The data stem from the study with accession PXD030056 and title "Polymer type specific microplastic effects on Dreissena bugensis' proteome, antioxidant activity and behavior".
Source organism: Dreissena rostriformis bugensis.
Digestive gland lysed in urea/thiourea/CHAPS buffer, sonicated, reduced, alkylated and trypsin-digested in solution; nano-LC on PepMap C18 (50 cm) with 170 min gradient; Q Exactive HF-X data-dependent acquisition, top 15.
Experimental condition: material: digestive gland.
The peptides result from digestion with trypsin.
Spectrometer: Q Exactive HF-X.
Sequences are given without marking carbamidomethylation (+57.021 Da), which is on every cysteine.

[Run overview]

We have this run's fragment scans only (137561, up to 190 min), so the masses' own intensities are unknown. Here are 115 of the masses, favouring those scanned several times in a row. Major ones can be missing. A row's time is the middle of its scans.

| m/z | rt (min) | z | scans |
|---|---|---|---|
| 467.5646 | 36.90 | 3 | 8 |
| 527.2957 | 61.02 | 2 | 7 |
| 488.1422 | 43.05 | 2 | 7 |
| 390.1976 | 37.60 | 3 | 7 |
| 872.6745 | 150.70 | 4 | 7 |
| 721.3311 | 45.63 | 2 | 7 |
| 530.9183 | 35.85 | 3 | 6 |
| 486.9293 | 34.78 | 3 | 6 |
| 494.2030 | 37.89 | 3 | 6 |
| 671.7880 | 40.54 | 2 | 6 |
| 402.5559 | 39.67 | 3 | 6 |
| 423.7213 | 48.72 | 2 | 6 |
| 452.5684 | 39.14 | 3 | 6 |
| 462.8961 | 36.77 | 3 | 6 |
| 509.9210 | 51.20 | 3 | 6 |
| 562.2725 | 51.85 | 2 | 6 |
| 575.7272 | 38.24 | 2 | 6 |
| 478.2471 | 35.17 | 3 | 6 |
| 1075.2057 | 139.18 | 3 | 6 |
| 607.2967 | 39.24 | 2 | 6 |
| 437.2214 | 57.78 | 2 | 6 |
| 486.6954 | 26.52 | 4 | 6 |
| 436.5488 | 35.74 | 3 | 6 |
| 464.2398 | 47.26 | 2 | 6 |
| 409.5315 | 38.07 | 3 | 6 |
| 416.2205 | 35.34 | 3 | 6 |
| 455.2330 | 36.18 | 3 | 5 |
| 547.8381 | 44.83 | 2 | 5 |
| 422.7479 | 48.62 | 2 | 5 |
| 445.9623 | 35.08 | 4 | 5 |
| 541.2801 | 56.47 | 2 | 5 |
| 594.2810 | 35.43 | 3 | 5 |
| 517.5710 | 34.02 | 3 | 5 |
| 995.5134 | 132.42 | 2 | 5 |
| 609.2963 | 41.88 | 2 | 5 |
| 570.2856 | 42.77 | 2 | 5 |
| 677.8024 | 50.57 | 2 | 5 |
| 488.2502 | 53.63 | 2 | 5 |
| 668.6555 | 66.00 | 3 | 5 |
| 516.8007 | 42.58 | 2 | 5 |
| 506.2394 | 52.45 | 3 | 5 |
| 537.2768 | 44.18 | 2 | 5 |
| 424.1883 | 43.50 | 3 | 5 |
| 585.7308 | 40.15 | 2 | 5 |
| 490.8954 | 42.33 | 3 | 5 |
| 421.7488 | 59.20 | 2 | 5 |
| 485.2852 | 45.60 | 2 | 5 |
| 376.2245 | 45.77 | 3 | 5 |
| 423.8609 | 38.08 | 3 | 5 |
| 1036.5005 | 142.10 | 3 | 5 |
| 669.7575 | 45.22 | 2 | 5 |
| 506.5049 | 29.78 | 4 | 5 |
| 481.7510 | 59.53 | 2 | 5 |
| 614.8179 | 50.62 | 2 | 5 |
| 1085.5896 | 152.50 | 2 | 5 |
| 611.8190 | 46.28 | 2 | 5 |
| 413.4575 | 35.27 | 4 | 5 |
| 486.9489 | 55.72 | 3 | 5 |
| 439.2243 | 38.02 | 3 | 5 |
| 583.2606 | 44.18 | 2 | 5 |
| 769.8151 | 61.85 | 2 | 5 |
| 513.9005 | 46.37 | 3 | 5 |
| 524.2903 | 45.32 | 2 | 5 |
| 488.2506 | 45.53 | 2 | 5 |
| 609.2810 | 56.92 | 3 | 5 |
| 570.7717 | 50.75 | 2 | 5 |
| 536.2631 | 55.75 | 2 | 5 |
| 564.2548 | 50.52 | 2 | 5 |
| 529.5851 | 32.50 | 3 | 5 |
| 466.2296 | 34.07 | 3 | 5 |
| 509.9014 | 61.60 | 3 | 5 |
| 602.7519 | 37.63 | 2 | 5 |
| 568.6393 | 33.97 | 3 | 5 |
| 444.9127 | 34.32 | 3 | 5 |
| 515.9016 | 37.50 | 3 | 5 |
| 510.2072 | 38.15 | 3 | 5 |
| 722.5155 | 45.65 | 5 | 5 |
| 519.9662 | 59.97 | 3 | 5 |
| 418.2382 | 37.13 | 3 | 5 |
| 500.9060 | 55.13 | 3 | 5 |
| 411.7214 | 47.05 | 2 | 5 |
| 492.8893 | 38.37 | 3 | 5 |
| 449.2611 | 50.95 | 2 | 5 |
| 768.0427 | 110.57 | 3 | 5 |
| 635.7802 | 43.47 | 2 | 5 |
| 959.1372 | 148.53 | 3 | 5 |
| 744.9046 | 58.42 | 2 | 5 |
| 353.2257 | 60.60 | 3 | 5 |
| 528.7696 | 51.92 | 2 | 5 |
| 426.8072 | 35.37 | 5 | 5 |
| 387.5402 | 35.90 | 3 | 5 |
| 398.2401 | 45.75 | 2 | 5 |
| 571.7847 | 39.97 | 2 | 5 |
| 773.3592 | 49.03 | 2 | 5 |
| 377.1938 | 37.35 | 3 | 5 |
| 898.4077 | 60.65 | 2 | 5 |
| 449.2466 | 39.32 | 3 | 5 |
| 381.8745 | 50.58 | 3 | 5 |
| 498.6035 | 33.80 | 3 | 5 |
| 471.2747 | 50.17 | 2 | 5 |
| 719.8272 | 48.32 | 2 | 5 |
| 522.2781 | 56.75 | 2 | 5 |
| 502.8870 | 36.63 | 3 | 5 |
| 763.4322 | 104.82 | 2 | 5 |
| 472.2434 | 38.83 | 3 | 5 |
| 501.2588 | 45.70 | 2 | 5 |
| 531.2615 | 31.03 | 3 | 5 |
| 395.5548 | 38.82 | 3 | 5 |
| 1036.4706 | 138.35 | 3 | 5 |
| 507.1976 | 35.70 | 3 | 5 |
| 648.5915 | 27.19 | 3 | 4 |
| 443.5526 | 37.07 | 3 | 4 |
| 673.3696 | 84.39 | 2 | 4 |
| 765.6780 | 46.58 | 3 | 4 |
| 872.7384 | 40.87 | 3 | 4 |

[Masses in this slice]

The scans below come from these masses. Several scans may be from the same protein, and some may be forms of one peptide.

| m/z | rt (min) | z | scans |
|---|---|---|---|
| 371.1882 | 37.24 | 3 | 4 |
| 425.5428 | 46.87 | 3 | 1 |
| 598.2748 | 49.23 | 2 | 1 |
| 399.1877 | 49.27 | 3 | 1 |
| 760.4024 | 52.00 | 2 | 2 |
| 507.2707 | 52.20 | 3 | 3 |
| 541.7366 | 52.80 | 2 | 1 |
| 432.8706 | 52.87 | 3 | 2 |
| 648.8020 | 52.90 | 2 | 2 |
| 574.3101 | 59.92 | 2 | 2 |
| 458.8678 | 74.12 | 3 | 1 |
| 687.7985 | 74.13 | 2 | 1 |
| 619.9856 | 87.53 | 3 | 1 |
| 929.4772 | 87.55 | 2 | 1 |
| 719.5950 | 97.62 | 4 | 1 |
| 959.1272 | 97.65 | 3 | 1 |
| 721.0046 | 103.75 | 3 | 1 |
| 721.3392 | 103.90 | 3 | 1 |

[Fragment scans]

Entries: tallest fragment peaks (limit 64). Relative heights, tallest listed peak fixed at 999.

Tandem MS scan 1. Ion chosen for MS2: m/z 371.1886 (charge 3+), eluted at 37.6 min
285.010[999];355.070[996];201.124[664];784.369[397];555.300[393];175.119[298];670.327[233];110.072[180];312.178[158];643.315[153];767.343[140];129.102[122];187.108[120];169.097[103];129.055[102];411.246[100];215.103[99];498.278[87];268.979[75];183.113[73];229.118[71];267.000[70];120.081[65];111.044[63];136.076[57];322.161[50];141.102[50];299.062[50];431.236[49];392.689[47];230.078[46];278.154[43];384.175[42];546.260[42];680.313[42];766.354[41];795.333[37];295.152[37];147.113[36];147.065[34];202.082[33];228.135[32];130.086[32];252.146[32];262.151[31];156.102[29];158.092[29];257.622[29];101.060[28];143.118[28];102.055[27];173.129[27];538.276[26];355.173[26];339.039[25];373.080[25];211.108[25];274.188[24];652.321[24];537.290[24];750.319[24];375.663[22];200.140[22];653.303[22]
Peak identities: y1 (175.119); y2 (312.178); y3 (411.246); y4 (498.278); y5 (555.300); y5^2+ (278.154); y6 (670.327); y7 (784.369); y7^2+ (392.689); b2 (215.103); y1-NH3 (158.092); y2-NH3 (295.152); y5-H2O (537.290); y5-NH3 (538.276); y6-H2O (652.321); y6-NH3 (653.303); y7-H2O (766.354); y7-NH3 (767.343); y7-NH3^2+ (384.175); a2 (187.108); immonium H (110.072)
Shortlist:
1) VDINDGSVHR (99%)
From: Regucalcin (DPMN_192708, A0A9D4BFX8, Dreissena polymorpha)

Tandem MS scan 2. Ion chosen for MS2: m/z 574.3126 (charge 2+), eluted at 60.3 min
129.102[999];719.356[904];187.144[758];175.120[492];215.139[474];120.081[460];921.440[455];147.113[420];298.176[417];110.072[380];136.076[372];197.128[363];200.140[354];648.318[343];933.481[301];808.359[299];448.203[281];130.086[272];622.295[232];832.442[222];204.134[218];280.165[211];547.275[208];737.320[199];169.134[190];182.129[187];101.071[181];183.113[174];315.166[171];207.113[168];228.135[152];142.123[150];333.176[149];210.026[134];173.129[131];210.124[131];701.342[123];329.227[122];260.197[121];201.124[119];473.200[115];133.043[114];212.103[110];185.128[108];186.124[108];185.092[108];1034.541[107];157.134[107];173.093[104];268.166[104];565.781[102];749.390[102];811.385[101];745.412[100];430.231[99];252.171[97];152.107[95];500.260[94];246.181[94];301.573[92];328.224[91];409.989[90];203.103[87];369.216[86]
Peak identities: y1 (147.113); y2 (204.134); y3 (333.176); y4 (448.203); y5 (547.275); y6 (648.318); y7 (719.356); y8 (832.442); y9 (933.481); y10 (1034.541); b2 (215.139); y1-H2O (129.102); y1-NH3 (130.086); y2-H2O (186.124); y3-H2O (315.166); y7-H2O (701.342); b2-H2O (197.128); b3-H2O (298.176); a2 (187.144)
Shortlist:
1) LTTIATVDEGK (99%)
From: Regucalcin (DPMN_192708, A0A9D4BFX8, Dreissena polymorpha)

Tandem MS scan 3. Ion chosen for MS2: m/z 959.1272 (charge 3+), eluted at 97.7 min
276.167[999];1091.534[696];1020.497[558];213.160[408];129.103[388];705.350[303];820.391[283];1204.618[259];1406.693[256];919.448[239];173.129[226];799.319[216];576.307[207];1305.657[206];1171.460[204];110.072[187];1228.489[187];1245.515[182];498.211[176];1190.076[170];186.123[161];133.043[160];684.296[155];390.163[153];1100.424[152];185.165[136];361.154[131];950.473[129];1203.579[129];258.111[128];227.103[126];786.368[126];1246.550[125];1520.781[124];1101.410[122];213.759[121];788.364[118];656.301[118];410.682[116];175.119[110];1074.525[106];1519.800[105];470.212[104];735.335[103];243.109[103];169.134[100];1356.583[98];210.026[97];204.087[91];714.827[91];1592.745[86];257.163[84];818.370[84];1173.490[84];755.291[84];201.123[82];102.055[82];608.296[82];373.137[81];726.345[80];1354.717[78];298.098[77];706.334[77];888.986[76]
Peak identities: y1 (175.119); y2 (276.167); y5 (576.307); y6 (705.350); y7 (820.391); y8 (919.448); y9 (1020.497); y10 (1091.534); y11 (1204.618); y12 (1305.657); y13 (1406.693); y14 (1519.800); b2 (201.123); b3 (361.154); b4 (498.211); b5 (684.296); b6 (799.319); b8 (1100.424); b9 (1171.460); b10 (1228.489); b11 (1356.583); b12^2+ (735.335); a2 (173.129); a5 (656.301); internal GK (186.123); internal AGK (257.163); internal CH (298.098); immonium E (102.055); immonium H (110.072); immonium C(cam) (133.043)
Shortlist:
1) SICHWDWDAGKLTTIATVDEGKDTR (99%)
From: Regucalcin (DPMN_192708, A0A9D4BFX8, Dreissena polymorpha) (or a close relative)

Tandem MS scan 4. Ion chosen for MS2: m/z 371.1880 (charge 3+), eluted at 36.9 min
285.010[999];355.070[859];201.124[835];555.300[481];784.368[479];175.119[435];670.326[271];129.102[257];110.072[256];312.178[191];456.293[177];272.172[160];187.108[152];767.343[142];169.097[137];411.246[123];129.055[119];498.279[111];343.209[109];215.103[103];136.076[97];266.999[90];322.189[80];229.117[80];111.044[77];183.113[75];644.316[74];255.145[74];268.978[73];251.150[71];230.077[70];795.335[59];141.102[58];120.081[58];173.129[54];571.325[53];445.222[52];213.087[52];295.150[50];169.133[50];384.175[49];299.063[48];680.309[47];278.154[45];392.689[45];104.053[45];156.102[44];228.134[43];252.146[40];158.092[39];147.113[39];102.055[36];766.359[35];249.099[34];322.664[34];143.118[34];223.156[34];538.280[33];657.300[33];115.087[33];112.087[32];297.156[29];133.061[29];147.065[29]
The same precursor as scan 1. Recurring here: scan 1's y2, y3, y4, y5, y5^2+, y6, y7 and y7^2+.
Peak identities: y1 (175.119); y2 (312.178); y3 (411.246); y4 (498.279); y5 (555.300); y5^2+ (278.154); y6 (670.326); y7 (784.368); y7^2+ (392.689); b2 (215.103); y1-NH3 (158.092); y2-NH3 (295.150); y7-H2O (766.359); y7-NH3 (767.343); y7-NH3^2+ (384.175); a2 (187.108); immonium H (110.072); immonium R-NH3 (112.087)
Shortlist:
1) VDINDGSVHR (99%)
From: Regucalcin (DPMN_192708, A0A9D4BFX8, Dreissena polymorpha)

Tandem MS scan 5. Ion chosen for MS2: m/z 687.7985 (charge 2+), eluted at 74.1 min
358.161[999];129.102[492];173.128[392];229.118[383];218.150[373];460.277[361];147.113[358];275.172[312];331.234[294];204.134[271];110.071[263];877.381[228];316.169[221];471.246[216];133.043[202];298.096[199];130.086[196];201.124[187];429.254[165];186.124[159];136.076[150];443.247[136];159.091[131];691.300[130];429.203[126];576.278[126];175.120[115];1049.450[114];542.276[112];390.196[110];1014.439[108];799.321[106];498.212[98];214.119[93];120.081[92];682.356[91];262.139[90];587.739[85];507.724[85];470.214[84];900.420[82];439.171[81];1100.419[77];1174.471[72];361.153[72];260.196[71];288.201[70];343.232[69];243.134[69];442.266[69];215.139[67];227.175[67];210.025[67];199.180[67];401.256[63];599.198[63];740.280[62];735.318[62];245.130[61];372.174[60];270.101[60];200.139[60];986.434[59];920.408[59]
Against scan 3, this peptide measures about 1500.78 Da lighter. Recurring here: that scan's b2, b3, b4, b6 and b8.
Peak identities: y1 (147.113); y2 (204.134); y3 (275.172); y4 (390.196); y5 (576.278); y6 (691.300); y7 (877.381); y8 (1014.439); y8^2+ (507.724); y9 (1174.471); y9^2+ (587.739); b2 (201.124); b3 (361.153); b4 (498.212); b6 (799.321); b8 (1100.419); y1-H2O (129.102); y1-NH3 (130.086); y2-H2O (186.124); a2 (173.128); a4 (470.214); internal HWD (439.171); internal CHWD (599.198); immonium H (110.071); immonium C(cam) (133.043); immonium W (159.091)
Shortlist:
1) SICHWDWDAGK (99%)
From: Regucalcin (DPMN_192708, A0A9D4BFX8, Dreissena polymorpha) (or a close relative)

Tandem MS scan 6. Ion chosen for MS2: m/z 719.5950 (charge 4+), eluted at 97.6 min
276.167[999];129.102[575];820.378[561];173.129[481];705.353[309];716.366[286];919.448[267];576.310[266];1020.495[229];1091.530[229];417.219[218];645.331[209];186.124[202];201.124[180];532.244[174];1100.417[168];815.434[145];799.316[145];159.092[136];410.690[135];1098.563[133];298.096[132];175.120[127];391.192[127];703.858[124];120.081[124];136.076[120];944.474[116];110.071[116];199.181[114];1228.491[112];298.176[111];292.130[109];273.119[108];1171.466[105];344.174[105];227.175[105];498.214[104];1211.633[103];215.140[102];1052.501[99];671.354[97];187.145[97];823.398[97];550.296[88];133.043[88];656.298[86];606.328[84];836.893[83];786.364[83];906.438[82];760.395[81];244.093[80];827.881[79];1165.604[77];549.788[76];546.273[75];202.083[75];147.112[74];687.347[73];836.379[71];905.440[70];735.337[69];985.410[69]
Same neutral mass as scan 3, at another charge and at about the same time. The peaks in common include that scan's y1, y2, y5, y6, y7, y8, y9 and y10.
Peak identities: y1 (175.120); y2 (276.167); y3 (391.192); y5 (576.310); y6 (705.353); y7 (820.378); y7^2+ (410.690); y8 (919.448); y9 (1020.495); y10 (1091.530); y10^2+ (546.273); y13^2+ (703.858); y14^2+ (760.395); b2 (201.124); b4 (498.214); b6 (799.316); b7 (985.410); b8 (1100.417); b9 (1171.466); b10 (1228.491); b12^2+ (735.337); b14^2+ (836.379); b21^3+ (786.364); y6-H2O (687.347); y6-H2O^2+ (344.174); y15-H2O^2+ (815.434); b14-NH3^2+ (827.881); a2 (173.129); internal GK (186.124); internal LT-CO (187.145); internal LT (215.140); internal DAG (244.093); internal CH (298.096); immonium H (110.071); immonium C(cam) (133.043); immonium W (159.092)
Shortlist:
1) SICHWDWDAGKLTTIATVDEGKDTR (99%)
From: Regucalcin (DPMN_192708, A0A9D4BFX8, Dreissena polymorpha) (or a close relative)

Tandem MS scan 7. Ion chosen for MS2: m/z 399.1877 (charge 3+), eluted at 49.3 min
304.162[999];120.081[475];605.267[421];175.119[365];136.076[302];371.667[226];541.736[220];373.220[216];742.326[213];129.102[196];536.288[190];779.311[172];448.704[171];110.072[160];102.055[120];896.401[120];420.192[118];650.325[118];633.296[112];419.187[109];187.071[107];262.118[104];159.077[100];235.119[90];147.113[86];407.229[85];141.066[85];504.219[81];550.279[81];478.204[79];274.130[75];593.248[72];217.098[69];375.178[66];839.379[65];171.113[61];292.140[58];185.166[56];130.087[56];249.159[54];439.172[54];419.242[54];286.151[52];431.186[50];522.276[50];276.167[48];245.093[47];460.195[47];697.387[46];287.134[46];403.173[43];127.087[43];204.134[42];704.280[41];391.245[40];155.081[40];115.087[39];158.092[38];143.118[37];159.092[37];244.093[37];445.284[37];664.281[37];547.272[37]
Peak identities: y1 (175.119); y2 (304.162); y3 (419.187); y4 (605.267); y5 (742.326); y5^2+ (371.667); y6 (839.379); y6^2+ (420.192); y7 (896.401); y7^2+ (448.704); y9^2+ (541.736); b2 (171.113); y1-NH3 (158.092); y2-H2O (286.151); y2-NH3 (287.134); y8-H2O^2+ (504.219); a2 (143.118); internal GP-CO (127.087); internal GP (155.081); internal GE-CO (159.077); internal GE (187.071); internal PH (235.119); internal GEG (244.093); internal GPH (292.140); internal HWD (439.172); immonium E (102.055); immonium H (110.072); immonium W (159.092)
Shortlist:
1) IGEGPHWDER (99%)
From: Regucalcin (DPMN_192708, A0A9D4BFX8, Dreissena polymorpha)

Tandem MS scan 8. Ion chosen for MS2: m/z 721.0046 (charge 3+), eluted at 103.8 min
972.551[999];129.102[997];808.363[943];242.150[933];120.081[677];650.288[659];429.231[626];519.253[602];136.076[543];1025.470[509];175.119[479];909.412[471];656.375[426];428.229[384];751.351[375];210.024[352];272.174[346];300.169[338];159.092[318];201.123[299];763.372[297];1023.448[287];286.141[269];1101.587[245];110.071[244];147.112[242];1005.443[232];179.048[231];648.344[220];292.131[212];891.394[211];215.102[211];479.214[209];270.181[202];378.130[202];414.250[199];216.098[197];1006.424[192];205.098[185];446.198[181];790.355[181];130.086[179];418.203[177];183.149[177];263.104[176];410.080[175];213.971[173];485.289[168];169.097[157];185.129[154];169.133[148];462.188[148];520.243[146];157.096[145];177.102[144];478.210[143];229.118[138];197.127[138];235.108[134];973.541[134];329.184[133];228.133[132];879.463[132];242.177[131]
Peak identities: y1 (175.119); y3 (418.203); y4 (519.253); y5 (650.288); y9 (1023.448); b3 (414.250); b4 (485.289); b5 (648.344); b6 (763.372); b8 (1025.470); y9-H2O (1005.443); y9-NH3 (1006.424); internal DFD (378.130); immonium F (120.081); immonium Y (136.076); immonium W (159.092)
Shortlist:
1) KVWAYDFDLTTGNMTNER (99%)
From: a variant or close relative of Regucalcin (DPMN_192708, A0A9D4BFX8, Dreissena polymorpha)

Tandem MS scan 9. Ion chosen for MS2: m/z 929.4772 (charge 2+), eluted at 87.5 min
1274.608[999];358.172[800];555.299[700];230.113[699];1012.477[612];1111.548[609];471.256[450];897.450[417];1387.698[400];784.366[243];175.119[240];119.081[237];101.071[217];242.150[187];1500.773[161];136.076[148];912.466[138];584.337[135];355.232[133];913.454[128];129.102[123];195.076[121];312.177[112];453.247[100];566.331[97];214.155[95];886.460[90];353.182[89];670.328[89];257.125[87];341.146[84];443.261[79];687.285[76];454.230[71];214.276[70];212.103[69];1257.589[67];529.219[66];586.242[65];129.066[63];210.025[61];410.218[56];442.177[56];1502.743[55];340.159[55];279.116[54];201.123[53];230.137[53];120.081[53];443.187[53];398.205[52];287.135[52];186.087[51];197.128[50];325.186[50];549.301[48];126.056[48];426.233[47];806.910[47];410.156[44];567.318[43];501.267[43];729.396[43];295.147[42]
Relative to scan 1, the neutral mass is about 746.40 Da heavier. The peaks in common include that scan's y1, y2, y5, y6 and y7.
Peak identities: y1 (175.119); y2 (312.177); y5 (555.299); y6 (670.328); y7 (784.366); y8 (897.450); y9 (1012.477); y10 (1111.548); y11 (1274.608); y12 (1387.698); y13 (1500.773); b2 (230.113); b3 (358.172); b4 (471.256); b5 (584.337); y2-NH3 (295.147); y11-NH3 (1257.589); b2-H2O (212.103); b3-H2O (340.159); b3-NH3 (341.146); b4-H2O (453.247); b4-NH3 (454.230); b5-H2O (566.331); b5-NH3 (567.318); b6-H2O (729.396); a4 (443.261); internal QL-CO (214.155); internal QL (242.150); internal QQ (257.125); internal QLL (355.232); immonium Q (101.071); immonium Y (136.076)
Shortlist:
1) TQQLLYVDINDGSVHR (99%)
From: Regucalcin (DPMN_192708, A0A9D4BFX8, Dreissena polymorpha)

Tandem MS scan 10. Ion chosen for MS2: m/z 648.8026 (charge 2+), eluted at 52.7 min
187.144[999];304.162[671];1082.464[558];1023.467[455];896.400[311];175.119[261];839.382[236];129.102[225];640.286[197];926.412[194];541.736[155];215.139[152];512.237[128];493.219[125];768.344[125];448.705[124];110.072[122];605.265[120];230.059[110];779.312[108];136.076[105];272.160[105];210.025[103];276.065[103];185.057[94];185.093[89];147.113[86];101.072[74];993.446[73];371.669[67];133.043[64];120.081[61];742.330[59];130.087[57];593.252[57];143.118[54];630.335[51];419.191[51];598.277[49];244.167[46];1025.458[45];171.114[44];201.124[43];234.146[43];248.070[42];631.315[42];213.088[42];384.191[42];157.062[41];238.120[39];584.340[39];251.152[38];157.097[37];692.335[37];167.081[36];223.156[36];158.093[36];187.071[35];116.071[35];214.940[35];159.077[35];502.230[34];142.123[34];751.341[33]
Against scan 7, the neutral mass is about 101.05 Da heavier. Recurring here: scan 7's y3, y4, y5, y5^2+, y6, y7, y7^2+ and y9^2+. Shifted by that mass: that scan's b2 to 272.160 (b3 here).
Peak identities: y1 (175.119); y2 (304.162); y3 (419.191); y4 (605.265); y5 (742.330); y5^2+ (371.669); y6 (839.382); y7 (896.400); y7^2+ (448.705); y8 (1025.458); y9 (1082.464); y9^2+ (541.736); y10^2+ (598.277); b2 (215.139); b3 (272.160); b7 (692.335); b9 (993.446); y1-NH3 (158.093); a2 (187.144); a3 (244.167); precursor-NH3^2+ (640.286); internal IG-CO (143.118); internal GE-CO (159.077); internal IG (171.114); internal GE (187.071); immonium H (110.072)
Shortlist:
1) TIGEGPHWDER (99%)
From: Regucalcin (DPMN_192708, A0A9D4BFX8, Dreissena polymorpha)

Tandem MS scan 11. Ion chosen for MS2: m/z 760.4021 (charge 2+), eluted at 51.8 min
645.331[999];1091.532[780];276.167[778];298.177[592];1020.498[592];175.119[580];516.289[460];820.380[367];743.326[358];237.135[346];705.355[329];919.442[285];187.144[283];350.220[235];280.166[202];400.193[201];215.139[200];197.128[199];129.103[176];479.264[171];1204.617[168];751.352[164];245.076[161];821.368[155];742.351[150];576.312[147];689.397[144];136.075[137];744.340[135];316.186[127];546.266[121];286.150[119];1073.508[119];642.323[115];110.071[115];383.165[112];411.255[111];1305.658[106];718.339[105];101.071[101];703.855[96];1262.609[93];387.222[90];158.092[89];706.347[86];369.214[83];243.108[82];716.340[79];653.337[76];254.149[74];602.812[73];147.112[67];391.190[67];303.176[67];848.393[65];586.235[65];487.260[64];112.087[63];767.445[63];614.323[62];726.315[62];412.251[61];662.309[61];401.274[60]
Against scan 2, the neutral mass is about 372.18 Da heavier. Shared peaks include that scan's b2. Moved by the same mass: that scan's y2 to 576.312 (y5 here), y3 to 705.355 (y6 here), y4 to 820.380 (y7 here), y5 to 919.442 (y8 here), y6 to 1020.498 (y9 here).
Peak identities: y1 (175.119); y2 (276.167); y3 (391.190); y5 (576.312); y6 (705.355); y7 (820.380); y8 (919.442); y9 (1020.498); y10 (1091.532); y10^2+ (546.266); y11 (1204.617); y11^2+ (602.812); y12 (1305.658); y12^2+ (653.337); y13^2+ (703.855); b2 (215.139); b3 (316.186); y1-NH3 (158.092); b2-H2O (197.128); b3-H2O (298.177); b4-H2O (411.255); a2 (187.144); internal DE (245.076); internal TTIA (387.222); immonium R-NH3 (112.087)
Shortlist:
1) LTTIATVDEGKDTR (99%)
From: Regucalcin (DPMN_192708, A0A9D4BFX8, Dreissena polymorpha)

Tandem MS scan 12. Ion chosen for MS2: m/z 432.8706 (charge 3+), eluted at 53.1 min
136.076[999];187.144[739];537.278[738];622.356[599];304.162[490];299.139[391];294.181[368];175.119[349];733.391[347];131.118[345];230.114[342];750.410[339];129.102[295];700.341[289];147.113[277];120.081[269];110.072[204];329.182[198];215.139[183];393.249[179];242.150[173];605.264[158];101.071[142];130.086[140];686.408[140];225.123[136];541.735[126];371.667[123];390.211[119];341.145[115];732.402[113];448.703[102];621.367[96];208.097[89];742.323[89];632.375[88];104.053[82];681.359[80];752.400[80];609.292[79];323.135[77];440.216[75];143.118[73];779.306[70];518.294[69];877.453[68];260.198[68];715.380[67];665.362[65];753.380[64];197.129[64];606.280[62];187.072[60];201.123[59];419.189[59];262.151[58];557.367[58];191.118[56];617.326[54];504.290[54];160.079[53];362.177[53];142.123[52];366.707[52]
Same neutral mass as scan 10, in a different charge state and at about the same time. Recurring here: scan 10's y1, y2, y3, y4, y5, y5^2+, y7^2+ and y9^2+.
Peak identities: y1 (175.119); y2 (304.162); y3 (419.189); y4 (605.264); y5 (742.323); y5^2+ (371.667); y7^2+ (448.703); y9^2+ (541.735); b2 (215.139); b2-H2O (197.129); b5-H2O (440.216); a2 (187.144); internal GEGP (341.145); immonium H (110.072)
Shortlist:
1) TIGEGPHWDER (99%)
From: Regucalcin (DPMN_192708, A0A9D4BFX8, Dreissena polymorpha)

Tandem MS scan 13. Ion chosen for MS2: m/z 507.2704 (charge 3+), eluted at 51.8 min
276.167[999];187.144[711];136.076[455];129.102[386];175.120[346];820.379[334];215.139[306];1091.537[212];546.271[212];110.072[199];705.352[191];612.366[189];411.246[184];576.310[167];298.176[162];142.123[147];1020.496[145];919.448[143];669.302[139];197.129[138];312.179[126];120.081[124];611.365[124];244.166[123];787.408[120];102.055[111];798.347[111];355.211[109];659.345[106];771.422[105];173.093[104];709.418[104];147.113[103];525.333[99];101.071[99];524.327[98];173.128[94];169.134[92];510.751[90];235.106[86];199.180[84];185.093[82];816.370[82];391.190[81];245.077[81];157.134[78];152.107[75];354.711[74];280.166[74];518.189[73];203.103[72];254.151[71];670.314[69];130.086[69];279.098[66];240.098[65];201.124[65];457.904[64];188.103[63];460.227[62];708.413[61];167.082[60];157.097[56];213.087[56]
Same neutral mass as scan 11, at another charge and at about the same time. Shared peaks include that scan's y3, y5, y6, y7, y8, y9, y10 and y10^2+.
Peak identities: y1 (175.120); y2 (276.167); y3 (391.190); y5 (576.310); y6 (705.352); y7 (820.379); y8 (919.448); y8^2+ (460.227); y9 (1020.496); y9^2+ (510.751); y10 (1091.537); y10^2+ (546.271); b2 (215.139); b2-H2O (197.129); b3-H2O (298.176); a2 (187.144); internal AT (173.093); internal TV-CO (173.128); internal TT-H2O (185.093); internal TV (201.124); internal TT (203.103); internal DE (245.077); immonium E (102.055)
Shortlist:
1) LTTIATVDEGKDTR (99%)
From: Regucalcin (DPMN_192708, A0A9D4BFX8, Dreissena polymorpha)
Another precursor seems to contribute: QEYDESGPSIVHR [z=3] - y2 (312.179); y3 (411.246); y4 (524.327); y5 (611.365); y6 (708.413)

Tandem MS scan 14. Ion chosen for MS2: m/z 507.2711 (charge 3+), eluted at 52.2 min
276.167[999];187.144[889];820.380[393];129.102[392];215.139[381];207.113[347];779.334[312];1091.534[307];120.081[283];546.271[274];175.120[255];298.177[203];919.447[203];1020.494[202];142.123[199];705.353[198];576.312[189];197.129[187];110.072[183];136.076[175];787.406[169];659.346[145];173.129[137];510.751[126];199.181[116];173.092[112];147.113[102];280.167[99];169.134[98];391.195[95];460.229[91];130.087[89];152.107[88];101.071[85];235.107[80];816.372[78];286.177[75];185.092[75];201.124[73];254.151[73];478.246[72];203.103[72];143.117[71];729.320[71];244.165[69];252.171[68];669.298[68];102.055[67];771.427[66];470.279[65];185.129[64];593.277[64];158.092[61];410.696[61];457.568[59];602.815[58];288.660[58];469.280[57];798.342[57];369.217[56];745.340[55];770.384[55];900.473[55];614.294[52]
The same neutral mass as scan 11, at another charge and at about the same time. Recurring here: scan 11's y5, y6, y7, y8, y9, y10, y10^2+ and y11^2+.
Peak identities: y1 (175.120); y2 (276.167); y3 (391.195); y5 (576.312); y5^2+ (288.660); y6 (705.353); y7 (820.380); y7^2+ (410.696); y8 (919.447); y8^2+ (460.229); y9 (1020.494); y9^2+ (510.751); y10 (1091.534); y10^2+ (546.271); y11^2+ (602.815); b2 (215.139); y1-NH3 (158.092); b2-H2O (197.129); b3-H2O (298.177); a2 (187.144); internal AT (173.092); internal TV-CO (173.129); internal TT-H2O (185.092); internal IA (185.129); internal TV (201.124); internal TT (203.103); internal TIA (286.177); immonium E (102.055)
Shortlist:
1) LTTIATVDEGKDTR (99%)
From: Regucalcin (DPMN_192708, A0A9D4BFX8, Dreissena polymorpha)

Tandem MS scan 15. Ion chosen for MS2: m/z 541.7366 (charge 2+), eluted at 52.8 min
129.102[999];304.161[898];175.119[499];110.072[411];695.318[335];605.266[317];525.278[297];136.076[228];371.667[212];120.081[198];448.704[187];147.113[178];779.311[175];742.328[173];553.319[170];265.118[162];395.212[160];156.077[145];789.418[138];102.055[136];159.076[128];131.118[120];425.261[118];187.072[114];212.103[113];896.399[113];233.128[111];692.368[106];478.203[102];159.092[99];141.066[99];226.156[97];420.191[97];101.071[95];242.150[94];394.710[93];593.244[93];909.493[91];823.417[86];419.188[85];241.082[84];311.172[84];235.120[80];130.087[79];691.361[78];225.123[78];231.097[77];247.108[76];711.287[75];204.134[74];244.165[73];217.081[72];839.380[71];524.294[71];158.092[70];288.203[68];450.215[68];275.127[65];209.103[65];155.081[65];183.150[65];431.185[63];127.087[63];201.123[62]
Relative to scan 7, this peptide measures about 113.08 Da lighter. The peaks in common include that scan's y3, y4, y5, y5^2+, y6, y6^2+, y7 and y7^2+.
Peak identities: y1 (175.119); y2 (304.161); y3 (419.188); y4 (605.266); y5 (742.328); y5^2+ (371.667); y6 (839.380); y6^2+ (420.191); y7 (896.399); y7^2+ (448.704); b2 (187.072); b5 (478.203); b7 (779.311); y1-NH3 (158.092); a2 (159.076); immonium E (102.055); immonium H (110.072); immonium W (159.092)
Shortlist:
1) GEGPHWDER (99%)
From: Regucalcin (DPMN_192708, A0A9D4BFX8, Dreissena polymorpha)

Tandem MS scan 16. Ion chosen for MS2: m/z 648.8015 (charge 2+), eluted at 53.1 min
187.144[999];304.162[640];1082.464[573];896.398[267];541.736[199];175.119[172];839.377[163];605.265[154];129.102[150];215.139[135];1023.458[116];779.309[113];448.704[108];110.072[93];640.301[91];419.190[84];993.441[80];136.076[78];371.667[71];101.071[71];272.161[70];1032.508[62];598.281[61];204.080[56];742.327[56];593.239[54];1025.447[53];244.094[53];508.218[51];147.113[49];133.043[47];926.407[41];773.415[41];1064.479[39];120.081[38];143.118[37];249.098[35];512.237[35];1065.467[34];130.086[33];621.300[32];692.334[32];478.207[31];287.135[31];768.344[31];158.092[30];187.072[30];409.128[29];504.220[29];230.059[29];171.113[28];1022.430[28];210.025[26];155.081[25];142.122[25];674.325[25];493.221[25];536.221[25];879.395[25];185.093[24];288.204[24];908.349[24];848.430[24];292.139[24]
The same neutral mass as scan 12, at another charge and at about the same time. The peaks in common include scan 12's y1, y2, y3, y4, y5, y5^2+, y7^2+ and y9^2+.
Peak identities: y1 (175.119); y2 (304.162); y3 (419.190); y4 (605.265); y5 (742.327); y5^2+ (371.667); y6 (839.377); y7 (896.398); y7^2+ (448.704); y8 (1025.447); y9 (1082.464); y9^2+ (541.736); y10^2+ (598.281); b2 (215.139); b3 (272.161); b7 (692.334); b9 (993.441); y1-NH3 (158.092); y2-NH3 (287.135); y8-H2O^2+ (504.220); b7-H2O (674.325); a2 (187.144); internal IG-CO (143.118); internal GP (155.081); internal IG (171.113); internal GE (187.072); internal GEG (244.094); internal GPH (292.139); immonium H (110.072)
Shortlist:
1) TIGEGPHWDER (99%)
From: Regucalcin (DPMN_192708, A0A9D4BFX8, Dreissena polymorpha)

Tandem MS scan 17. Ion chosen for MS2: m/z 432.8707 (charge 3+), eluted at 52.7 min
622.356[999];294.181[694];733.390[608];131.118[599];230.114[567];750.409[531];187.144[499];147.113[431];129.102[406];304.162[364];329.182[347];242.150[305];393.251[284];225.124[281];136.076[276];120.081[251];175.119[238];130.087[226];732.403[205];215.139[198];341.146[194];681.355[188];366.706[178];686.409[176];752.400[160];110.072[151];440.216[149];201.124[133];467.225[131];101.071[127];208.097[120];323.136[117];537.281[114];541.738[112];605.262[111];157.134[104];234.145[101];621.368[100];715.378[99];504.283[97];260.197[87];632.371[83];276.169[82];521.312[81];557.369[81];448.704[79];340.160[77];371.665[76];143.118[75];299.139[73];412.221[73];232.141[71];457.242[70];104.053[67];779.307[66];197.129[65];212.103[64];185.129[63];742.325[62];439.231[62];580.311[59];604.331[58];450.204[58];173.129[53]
Same precursor as scan 12 and at about the same time. Shared peaks include scan 12's b2, y1, y2, y4, y5, y5^2+, y7^2+ and y9^2+.
Peak identities: y1 (175.119); y2 (304.162); y4 (605.262); y5 (742.325); y5^2+ (371.665); y7^2+ (448.704); y9^2+ (541.738); b2 (215.139); b2-H2O (197.129); b5-H2O (440.216); a2 (187.144); immonium H (110.072)
Shortlist:
1) TIGEGPHWDER (85%)
From: Regucalcin (DPMN_192708, A0A9D4BFX8, Dreissena polymorpha)

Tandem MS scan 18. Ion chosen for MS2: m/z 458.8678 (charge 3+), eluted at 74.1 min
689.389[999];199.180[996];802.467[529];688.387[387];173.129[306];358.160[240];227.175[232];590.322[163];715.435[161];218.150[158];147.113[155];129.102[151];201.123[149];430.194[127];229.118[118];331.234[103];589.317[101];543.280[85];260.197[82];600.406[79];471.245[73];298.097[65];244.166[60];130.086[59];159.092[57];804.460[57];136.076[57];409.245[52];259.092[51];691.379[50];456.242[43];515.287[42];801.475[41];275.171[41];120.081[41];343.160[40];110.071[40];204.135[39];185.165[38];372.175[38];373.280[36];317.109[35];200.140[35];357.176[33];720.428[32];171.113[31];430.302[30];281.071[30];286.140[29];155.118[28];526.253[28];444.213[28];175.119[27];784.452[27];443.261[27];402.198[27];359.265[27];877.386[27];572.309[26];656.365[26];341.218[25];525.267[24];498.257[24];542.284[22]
Same neutral mass as scan 5, at another charge and at about the same time. Recurring here: scan 5's b2, y1, y2, y3 and y7.
Peak identities: y1 (147.113); y2 (204.135); y3 (275.171); y7 (877.386); b2 (201.123); y1-H2O (129.102); y1-NH3 (130.086); y7-H2O^2+ (430.194); a2 (173.129); immonium H (110.071); immonium W (159.092)
Shortlist:
1) SICHWDWDAGK (90%)
From: Regucalcin (DPMN_192708, A0A9D4BFX8, Dreissena polymorpha) (or a close relative)
Another precursor seems to contribute: ISDNLILK [z=2] - y2 (260.197); y3 (373.280); b5 (543.280); y5 (600.406); b6 (656.365); y6 (715.435); y7 (802.467)

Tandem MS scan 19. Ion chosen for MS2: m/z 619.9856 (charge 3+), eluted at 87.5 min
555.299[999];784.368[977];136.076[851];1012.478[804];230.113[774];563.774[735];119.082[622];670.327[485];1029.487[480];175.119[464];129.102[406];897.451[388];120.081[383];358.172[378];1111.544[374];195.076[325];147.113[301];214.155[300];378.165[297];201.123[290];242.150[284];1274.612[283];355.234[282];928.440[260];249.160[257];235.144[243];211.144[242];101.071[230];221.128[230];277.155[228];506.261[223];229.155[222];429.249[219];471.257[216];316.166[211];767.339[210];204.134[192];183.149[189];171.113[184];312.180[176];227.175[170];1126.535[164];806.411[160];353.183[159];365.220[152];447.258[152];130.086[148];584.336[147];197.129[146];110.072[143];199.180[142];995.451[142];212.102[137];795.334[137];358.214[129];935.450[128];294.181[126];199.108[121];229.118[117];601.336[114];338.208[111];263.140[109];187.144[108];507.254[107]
The same neutral mass as scan 9, in a different charge state and at about the same time. The peaks in common include that scan's y2, y5, y6, y7, y8, y9, y10 and y11.
Peak identities: y1 (175.119); y2 (312.180); y5 (555.299); y6 (670.327); y7 (784.368); y8 (897.451); y9 (1012.478); y10 (1111.544); y11 (1274.612); b2 (230.113); b3 (358.172); b4 (471.257); b5 (584.336); y7-NH3 (767.339); y9-NH3 (995.451); y14-NH3^2+ (806.411); b2-H2O (212.102); internal LL-CO (199.180); internal DI-CO (201.123); internal QL-CO (214.155); internal LL (227.175); internal DI (229.118); internal YV-CO (235.144); internal QL (242.150); internal LY-CO (249.160); internal YV (263.140); internal LY (277.155); internal QLL (355.234); internal YVD (378.165); immonium Q (101.071); immonium H (110.072); immonium Y (136.076)
Shortlist:
1) TQQLLYVDINDGSVHR (99%)
From: Regucalcin (DPMN_192708, A0A9D4BFX8, Dreissena polymorpha)

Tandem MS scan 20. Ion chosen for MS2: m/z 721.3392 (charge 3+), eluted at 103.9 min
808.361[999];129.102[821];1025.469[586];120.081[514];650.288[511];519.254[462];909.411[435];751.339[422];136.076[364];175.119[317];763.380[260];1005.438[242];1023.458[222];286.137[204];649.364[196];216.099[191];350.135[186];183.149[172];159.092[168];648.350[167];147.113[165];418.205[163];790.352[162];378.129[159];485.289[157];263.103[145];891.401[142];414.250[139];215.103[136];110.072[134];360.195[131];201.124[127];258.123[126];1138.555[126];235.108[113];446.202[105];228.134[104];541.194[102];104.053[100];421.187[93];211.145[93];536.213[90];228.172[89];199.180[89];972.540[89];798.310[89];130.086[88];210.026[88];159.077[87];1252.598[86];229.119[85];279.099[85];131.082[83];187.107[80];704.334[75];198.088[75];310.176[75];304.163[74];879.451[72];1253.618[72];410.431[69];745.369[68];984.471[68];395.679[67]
Peak identities: y1 (175.119); y2 (304.163); y3 (418.205); y4 (519.254); y5 (650.288); y9 (1023.458); b2 (228.172); b3 (414.250); b4 (485.289); b5 (648.350); b6 (763.380); b8 (1025.469); b9 (1138.555); y9-H2O (1005.438); b2-NH3 (211.145); b6-H2O (745.369); internal TG-CO (131.082); internal TG (159.077); internal TN-H2O (198.088); internal DL-CO (201.124); internal TN (216.099); internal DL (229.119); internal AY (235.108); internal WA (258.123); internal DF (263.103); internal YD (279.099); internal AYD (350.135); internal DFD (378.129); internal WAY (421.187); internal WAYD (536.213); internal YDFD (541.194); immonium M (104.053); immonium F (120.081); immonium Y (136.076); immonium W (159.092)
Shortlist:
1) KVWAYDFDLTTGNMTNER with an M+1 precursor (99%)
From: a variant or close relative of Regucalcin (DPMN_192708, A0A9D4BFX8, Dreissena polymorpha)

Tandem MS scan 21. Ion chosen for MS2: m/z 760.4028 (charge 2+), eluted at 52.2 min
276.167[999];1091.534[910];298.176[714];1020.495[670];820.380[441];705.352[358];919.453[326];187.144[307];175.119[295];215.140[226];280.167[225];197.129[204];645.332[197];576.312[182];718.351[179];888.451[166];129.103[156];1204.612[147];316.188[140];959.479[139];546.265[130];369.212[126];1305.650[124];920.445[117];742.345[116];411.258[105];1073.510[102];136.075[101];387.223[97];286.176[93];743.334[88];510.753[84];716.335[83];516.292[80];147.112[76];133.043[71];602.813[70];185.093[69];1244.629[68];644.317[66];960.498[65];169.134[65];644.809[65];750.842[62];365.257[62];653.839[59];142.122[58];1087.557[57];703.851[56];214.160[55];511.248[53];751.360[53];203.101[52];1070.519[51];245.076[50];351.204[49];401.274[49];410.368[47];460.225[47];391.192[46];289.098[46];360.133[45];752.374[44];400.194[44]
The same neutral mass as scan 14, at another charge and at about the same time. The peaks in common include scan 14's y7, y8, y8^2+, y9, y9^2+, y10, y10^2+ and y11^2+.
Peak identities: y1 (175.119); y2 (276.167); y3 (391.192); y5 (576.312); y6 (705.352); y7 (820.380); y8 (919.453); y8^2+ (460.225); y9 (1020.495); y9^2+ (510.753); y10 (1091.534); y10^2+ (546.265); y11 (1204.612); y11^2+ (602.813); y12 (1305.650); y13^2+ (703.851); b2 (215.140); b3 (316.188); b12 (1244.629); y10-H2O (1073.510); b2-H2O (197.129); b3-H2O (298.176); b4-H2O (411.258); a2 (187.144); internal TT-H2O (185.093); internal TT (203.101); internal DE (245.076); internal TIA (286.176); internal TTIA (387.223)
Shortlist:
1) LTTIATVDEGKDTR (99%)
From: Regucalcin (DPMN_192708, A0A9D4BFX8, Dreissena polymorpha)

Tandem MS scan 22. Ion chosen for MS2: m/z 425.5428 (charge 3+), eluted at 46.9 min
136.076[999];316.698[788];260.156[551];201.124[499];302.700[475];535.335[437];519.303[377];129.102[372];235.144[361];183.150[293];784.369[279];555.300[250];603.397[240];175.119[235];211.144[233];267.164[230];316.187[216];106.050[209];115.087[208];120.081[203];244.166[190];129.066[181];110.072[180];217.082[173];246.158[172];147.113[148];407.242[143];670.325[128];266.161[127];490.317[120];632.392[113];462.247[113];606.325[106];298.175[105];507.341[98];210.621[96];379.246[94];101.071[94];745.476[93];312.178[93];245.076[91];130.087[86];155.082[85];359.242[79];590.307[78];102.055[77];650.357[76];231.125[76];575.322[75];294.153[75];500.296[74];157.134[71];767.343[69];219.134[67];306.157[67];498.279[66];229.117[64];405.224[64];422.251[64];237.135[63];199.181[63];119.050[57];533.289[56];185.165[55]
Compared with scan 1, the neutral mass is about 163.06 Da heavier. The peaks in common include scan 1's y1, y2, y4, y5, y6 and y7.
Peak identities: y1 (175.119); y2 (312.178); y4 (498.279); y5 (555.300); y6 (670.325); y7 (784.369); y7-NH3 (767.343); a2 (235.144); immonium H (110.072); immonium Y (136.076)
Shortlist:
1) YVDINDGSVHR (95%)
From: Regucalcin (DPMN_192708, A0A9D4BFX8, Dreissena polymorpha)

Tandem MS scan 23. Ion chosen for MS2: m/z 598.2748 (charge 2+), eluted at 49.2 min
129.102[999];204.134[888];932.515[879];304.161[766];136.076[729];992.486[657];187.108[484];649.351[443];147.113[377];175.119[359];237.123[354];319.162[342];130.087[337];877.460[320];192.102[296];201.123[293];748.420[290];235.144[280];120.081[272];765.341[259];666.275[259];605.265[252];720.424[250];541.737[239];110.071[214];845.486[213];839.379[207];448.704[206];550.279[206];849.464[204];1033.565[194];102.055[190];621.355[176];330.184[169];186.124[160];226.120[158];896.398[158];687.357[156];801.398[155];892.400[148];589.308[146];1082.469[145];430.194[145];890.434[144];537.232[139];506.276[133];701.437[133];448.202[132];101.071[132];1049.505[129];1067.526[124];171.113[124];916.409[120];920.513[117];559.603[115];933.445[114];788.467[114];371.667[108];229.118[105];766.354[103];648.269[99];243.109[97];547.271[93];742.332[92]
Same neutral mass as scan 7, in a different charge state and at about the same time. The peaks in common include that scan's y2, y4, y5, y5^2+, y6, y7, y7^2+ and y9^2+.
Peak identities: y1 (175.119); y2 (304.161); y4 (605.265); y5 (742.332); y5^2+ (371.667); y6 (839.379); y7 (896.398); y7^2+ (448.704); y9 (1082.469); y9^2+ (541.737); b2 (171.113); b8 (892.400); immonium E (102.055); immonium H (110.071)
Shortlist:
1) IGEGPHWDER (99%)
From: Regucalcin (DPMN_192708, A0A9D4BFX8, Dreissena polymorpha)

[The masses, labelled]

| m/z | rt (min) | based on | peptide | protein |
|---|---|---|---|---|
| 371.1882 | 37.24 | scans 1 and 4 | VDINDGSVHR | Regucalcin (A0A9D4BFX8) |
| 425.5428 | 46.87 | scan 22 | YVDINDGSVHR | Regucalcin (A0A9D4BFX8) |
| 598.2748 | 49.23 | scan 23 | IGEGPHWDER | Regucalcin (A0A9D4BFX8) |
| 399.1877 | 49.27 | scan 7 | IGEGPHWDER | Regucalcin (A0A9D4BFX8) |
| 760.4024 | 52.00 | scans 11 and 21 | LTTIATVDEGKDTR | Regucalcin (A0A9D4BFX8) |
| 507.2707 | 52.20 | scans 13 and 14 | LTTIATVDEGKDTR | Regucalcin (A0A9D4BFX8) |
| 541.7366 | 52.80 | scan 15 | GEGPHWDER | Regucalcin (A0A9D4BFX8) |
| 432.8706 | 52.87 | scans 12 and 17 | TIGEGPHWDER | Regucalcin (A0A9D4BFX8) |
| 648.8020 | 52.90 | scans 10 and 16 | TIGEGPHWDER | Regucalcin (A0A9D4BFX8) |
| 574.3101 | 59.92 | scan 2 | LTTIATVDEGK | Regucalcin (A0A9D4BFX8) |
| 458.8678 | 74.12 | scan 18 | SICHWDWDAGK | Regucalcin (A0A9D4BFX8) (or a close relative) |
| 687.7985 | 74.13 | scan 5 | SICHWDWDAGK | Regucalcin (A0A9D4BFX8) (or a close relative) |
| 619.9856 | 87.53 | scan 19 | TQQLLYVDINDGSVHR | Regucalcin (A0A9D4BFX8) |
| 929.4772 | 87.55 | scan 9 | TQQLLYVDINDGSVHR | Regucalcin (A0A9D4BFX8) |
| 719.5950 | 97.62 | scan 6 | SICHWDWDAGKLTTIATVDEGKDTR | Regucalcin (A0A9D4BFX8) (or a close relative) |
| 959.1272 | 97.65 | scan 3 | SICHWDWDAGKLTTIATVDEGKDTR | Regucalcin (A0A9D4BFX8) (or a close relative) |
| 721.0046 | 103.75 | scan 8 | KVWAYDFDLTTGNMTNER | a variant or close relative of Regucalcin (A0A9D4BFX8) |
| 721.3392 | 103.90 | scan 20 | KVWAYDFDLTTGNMTNER with an M+1 precursor | a variant or close relative of Regucalcin (A0A9D4BFX8) |

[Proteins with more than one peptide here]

- Scans 1, 2, 3, 4, 5, 6, 7, 8, 9, 10, 11, 12, 13, 14, 15, 16, 17, 18, 19, 20, 21, 22 and 23: 11 peptides of Regucalcin (DPMN_192708, A0A9D4BFX8, Dreissena polymorpha) or of its close relatives.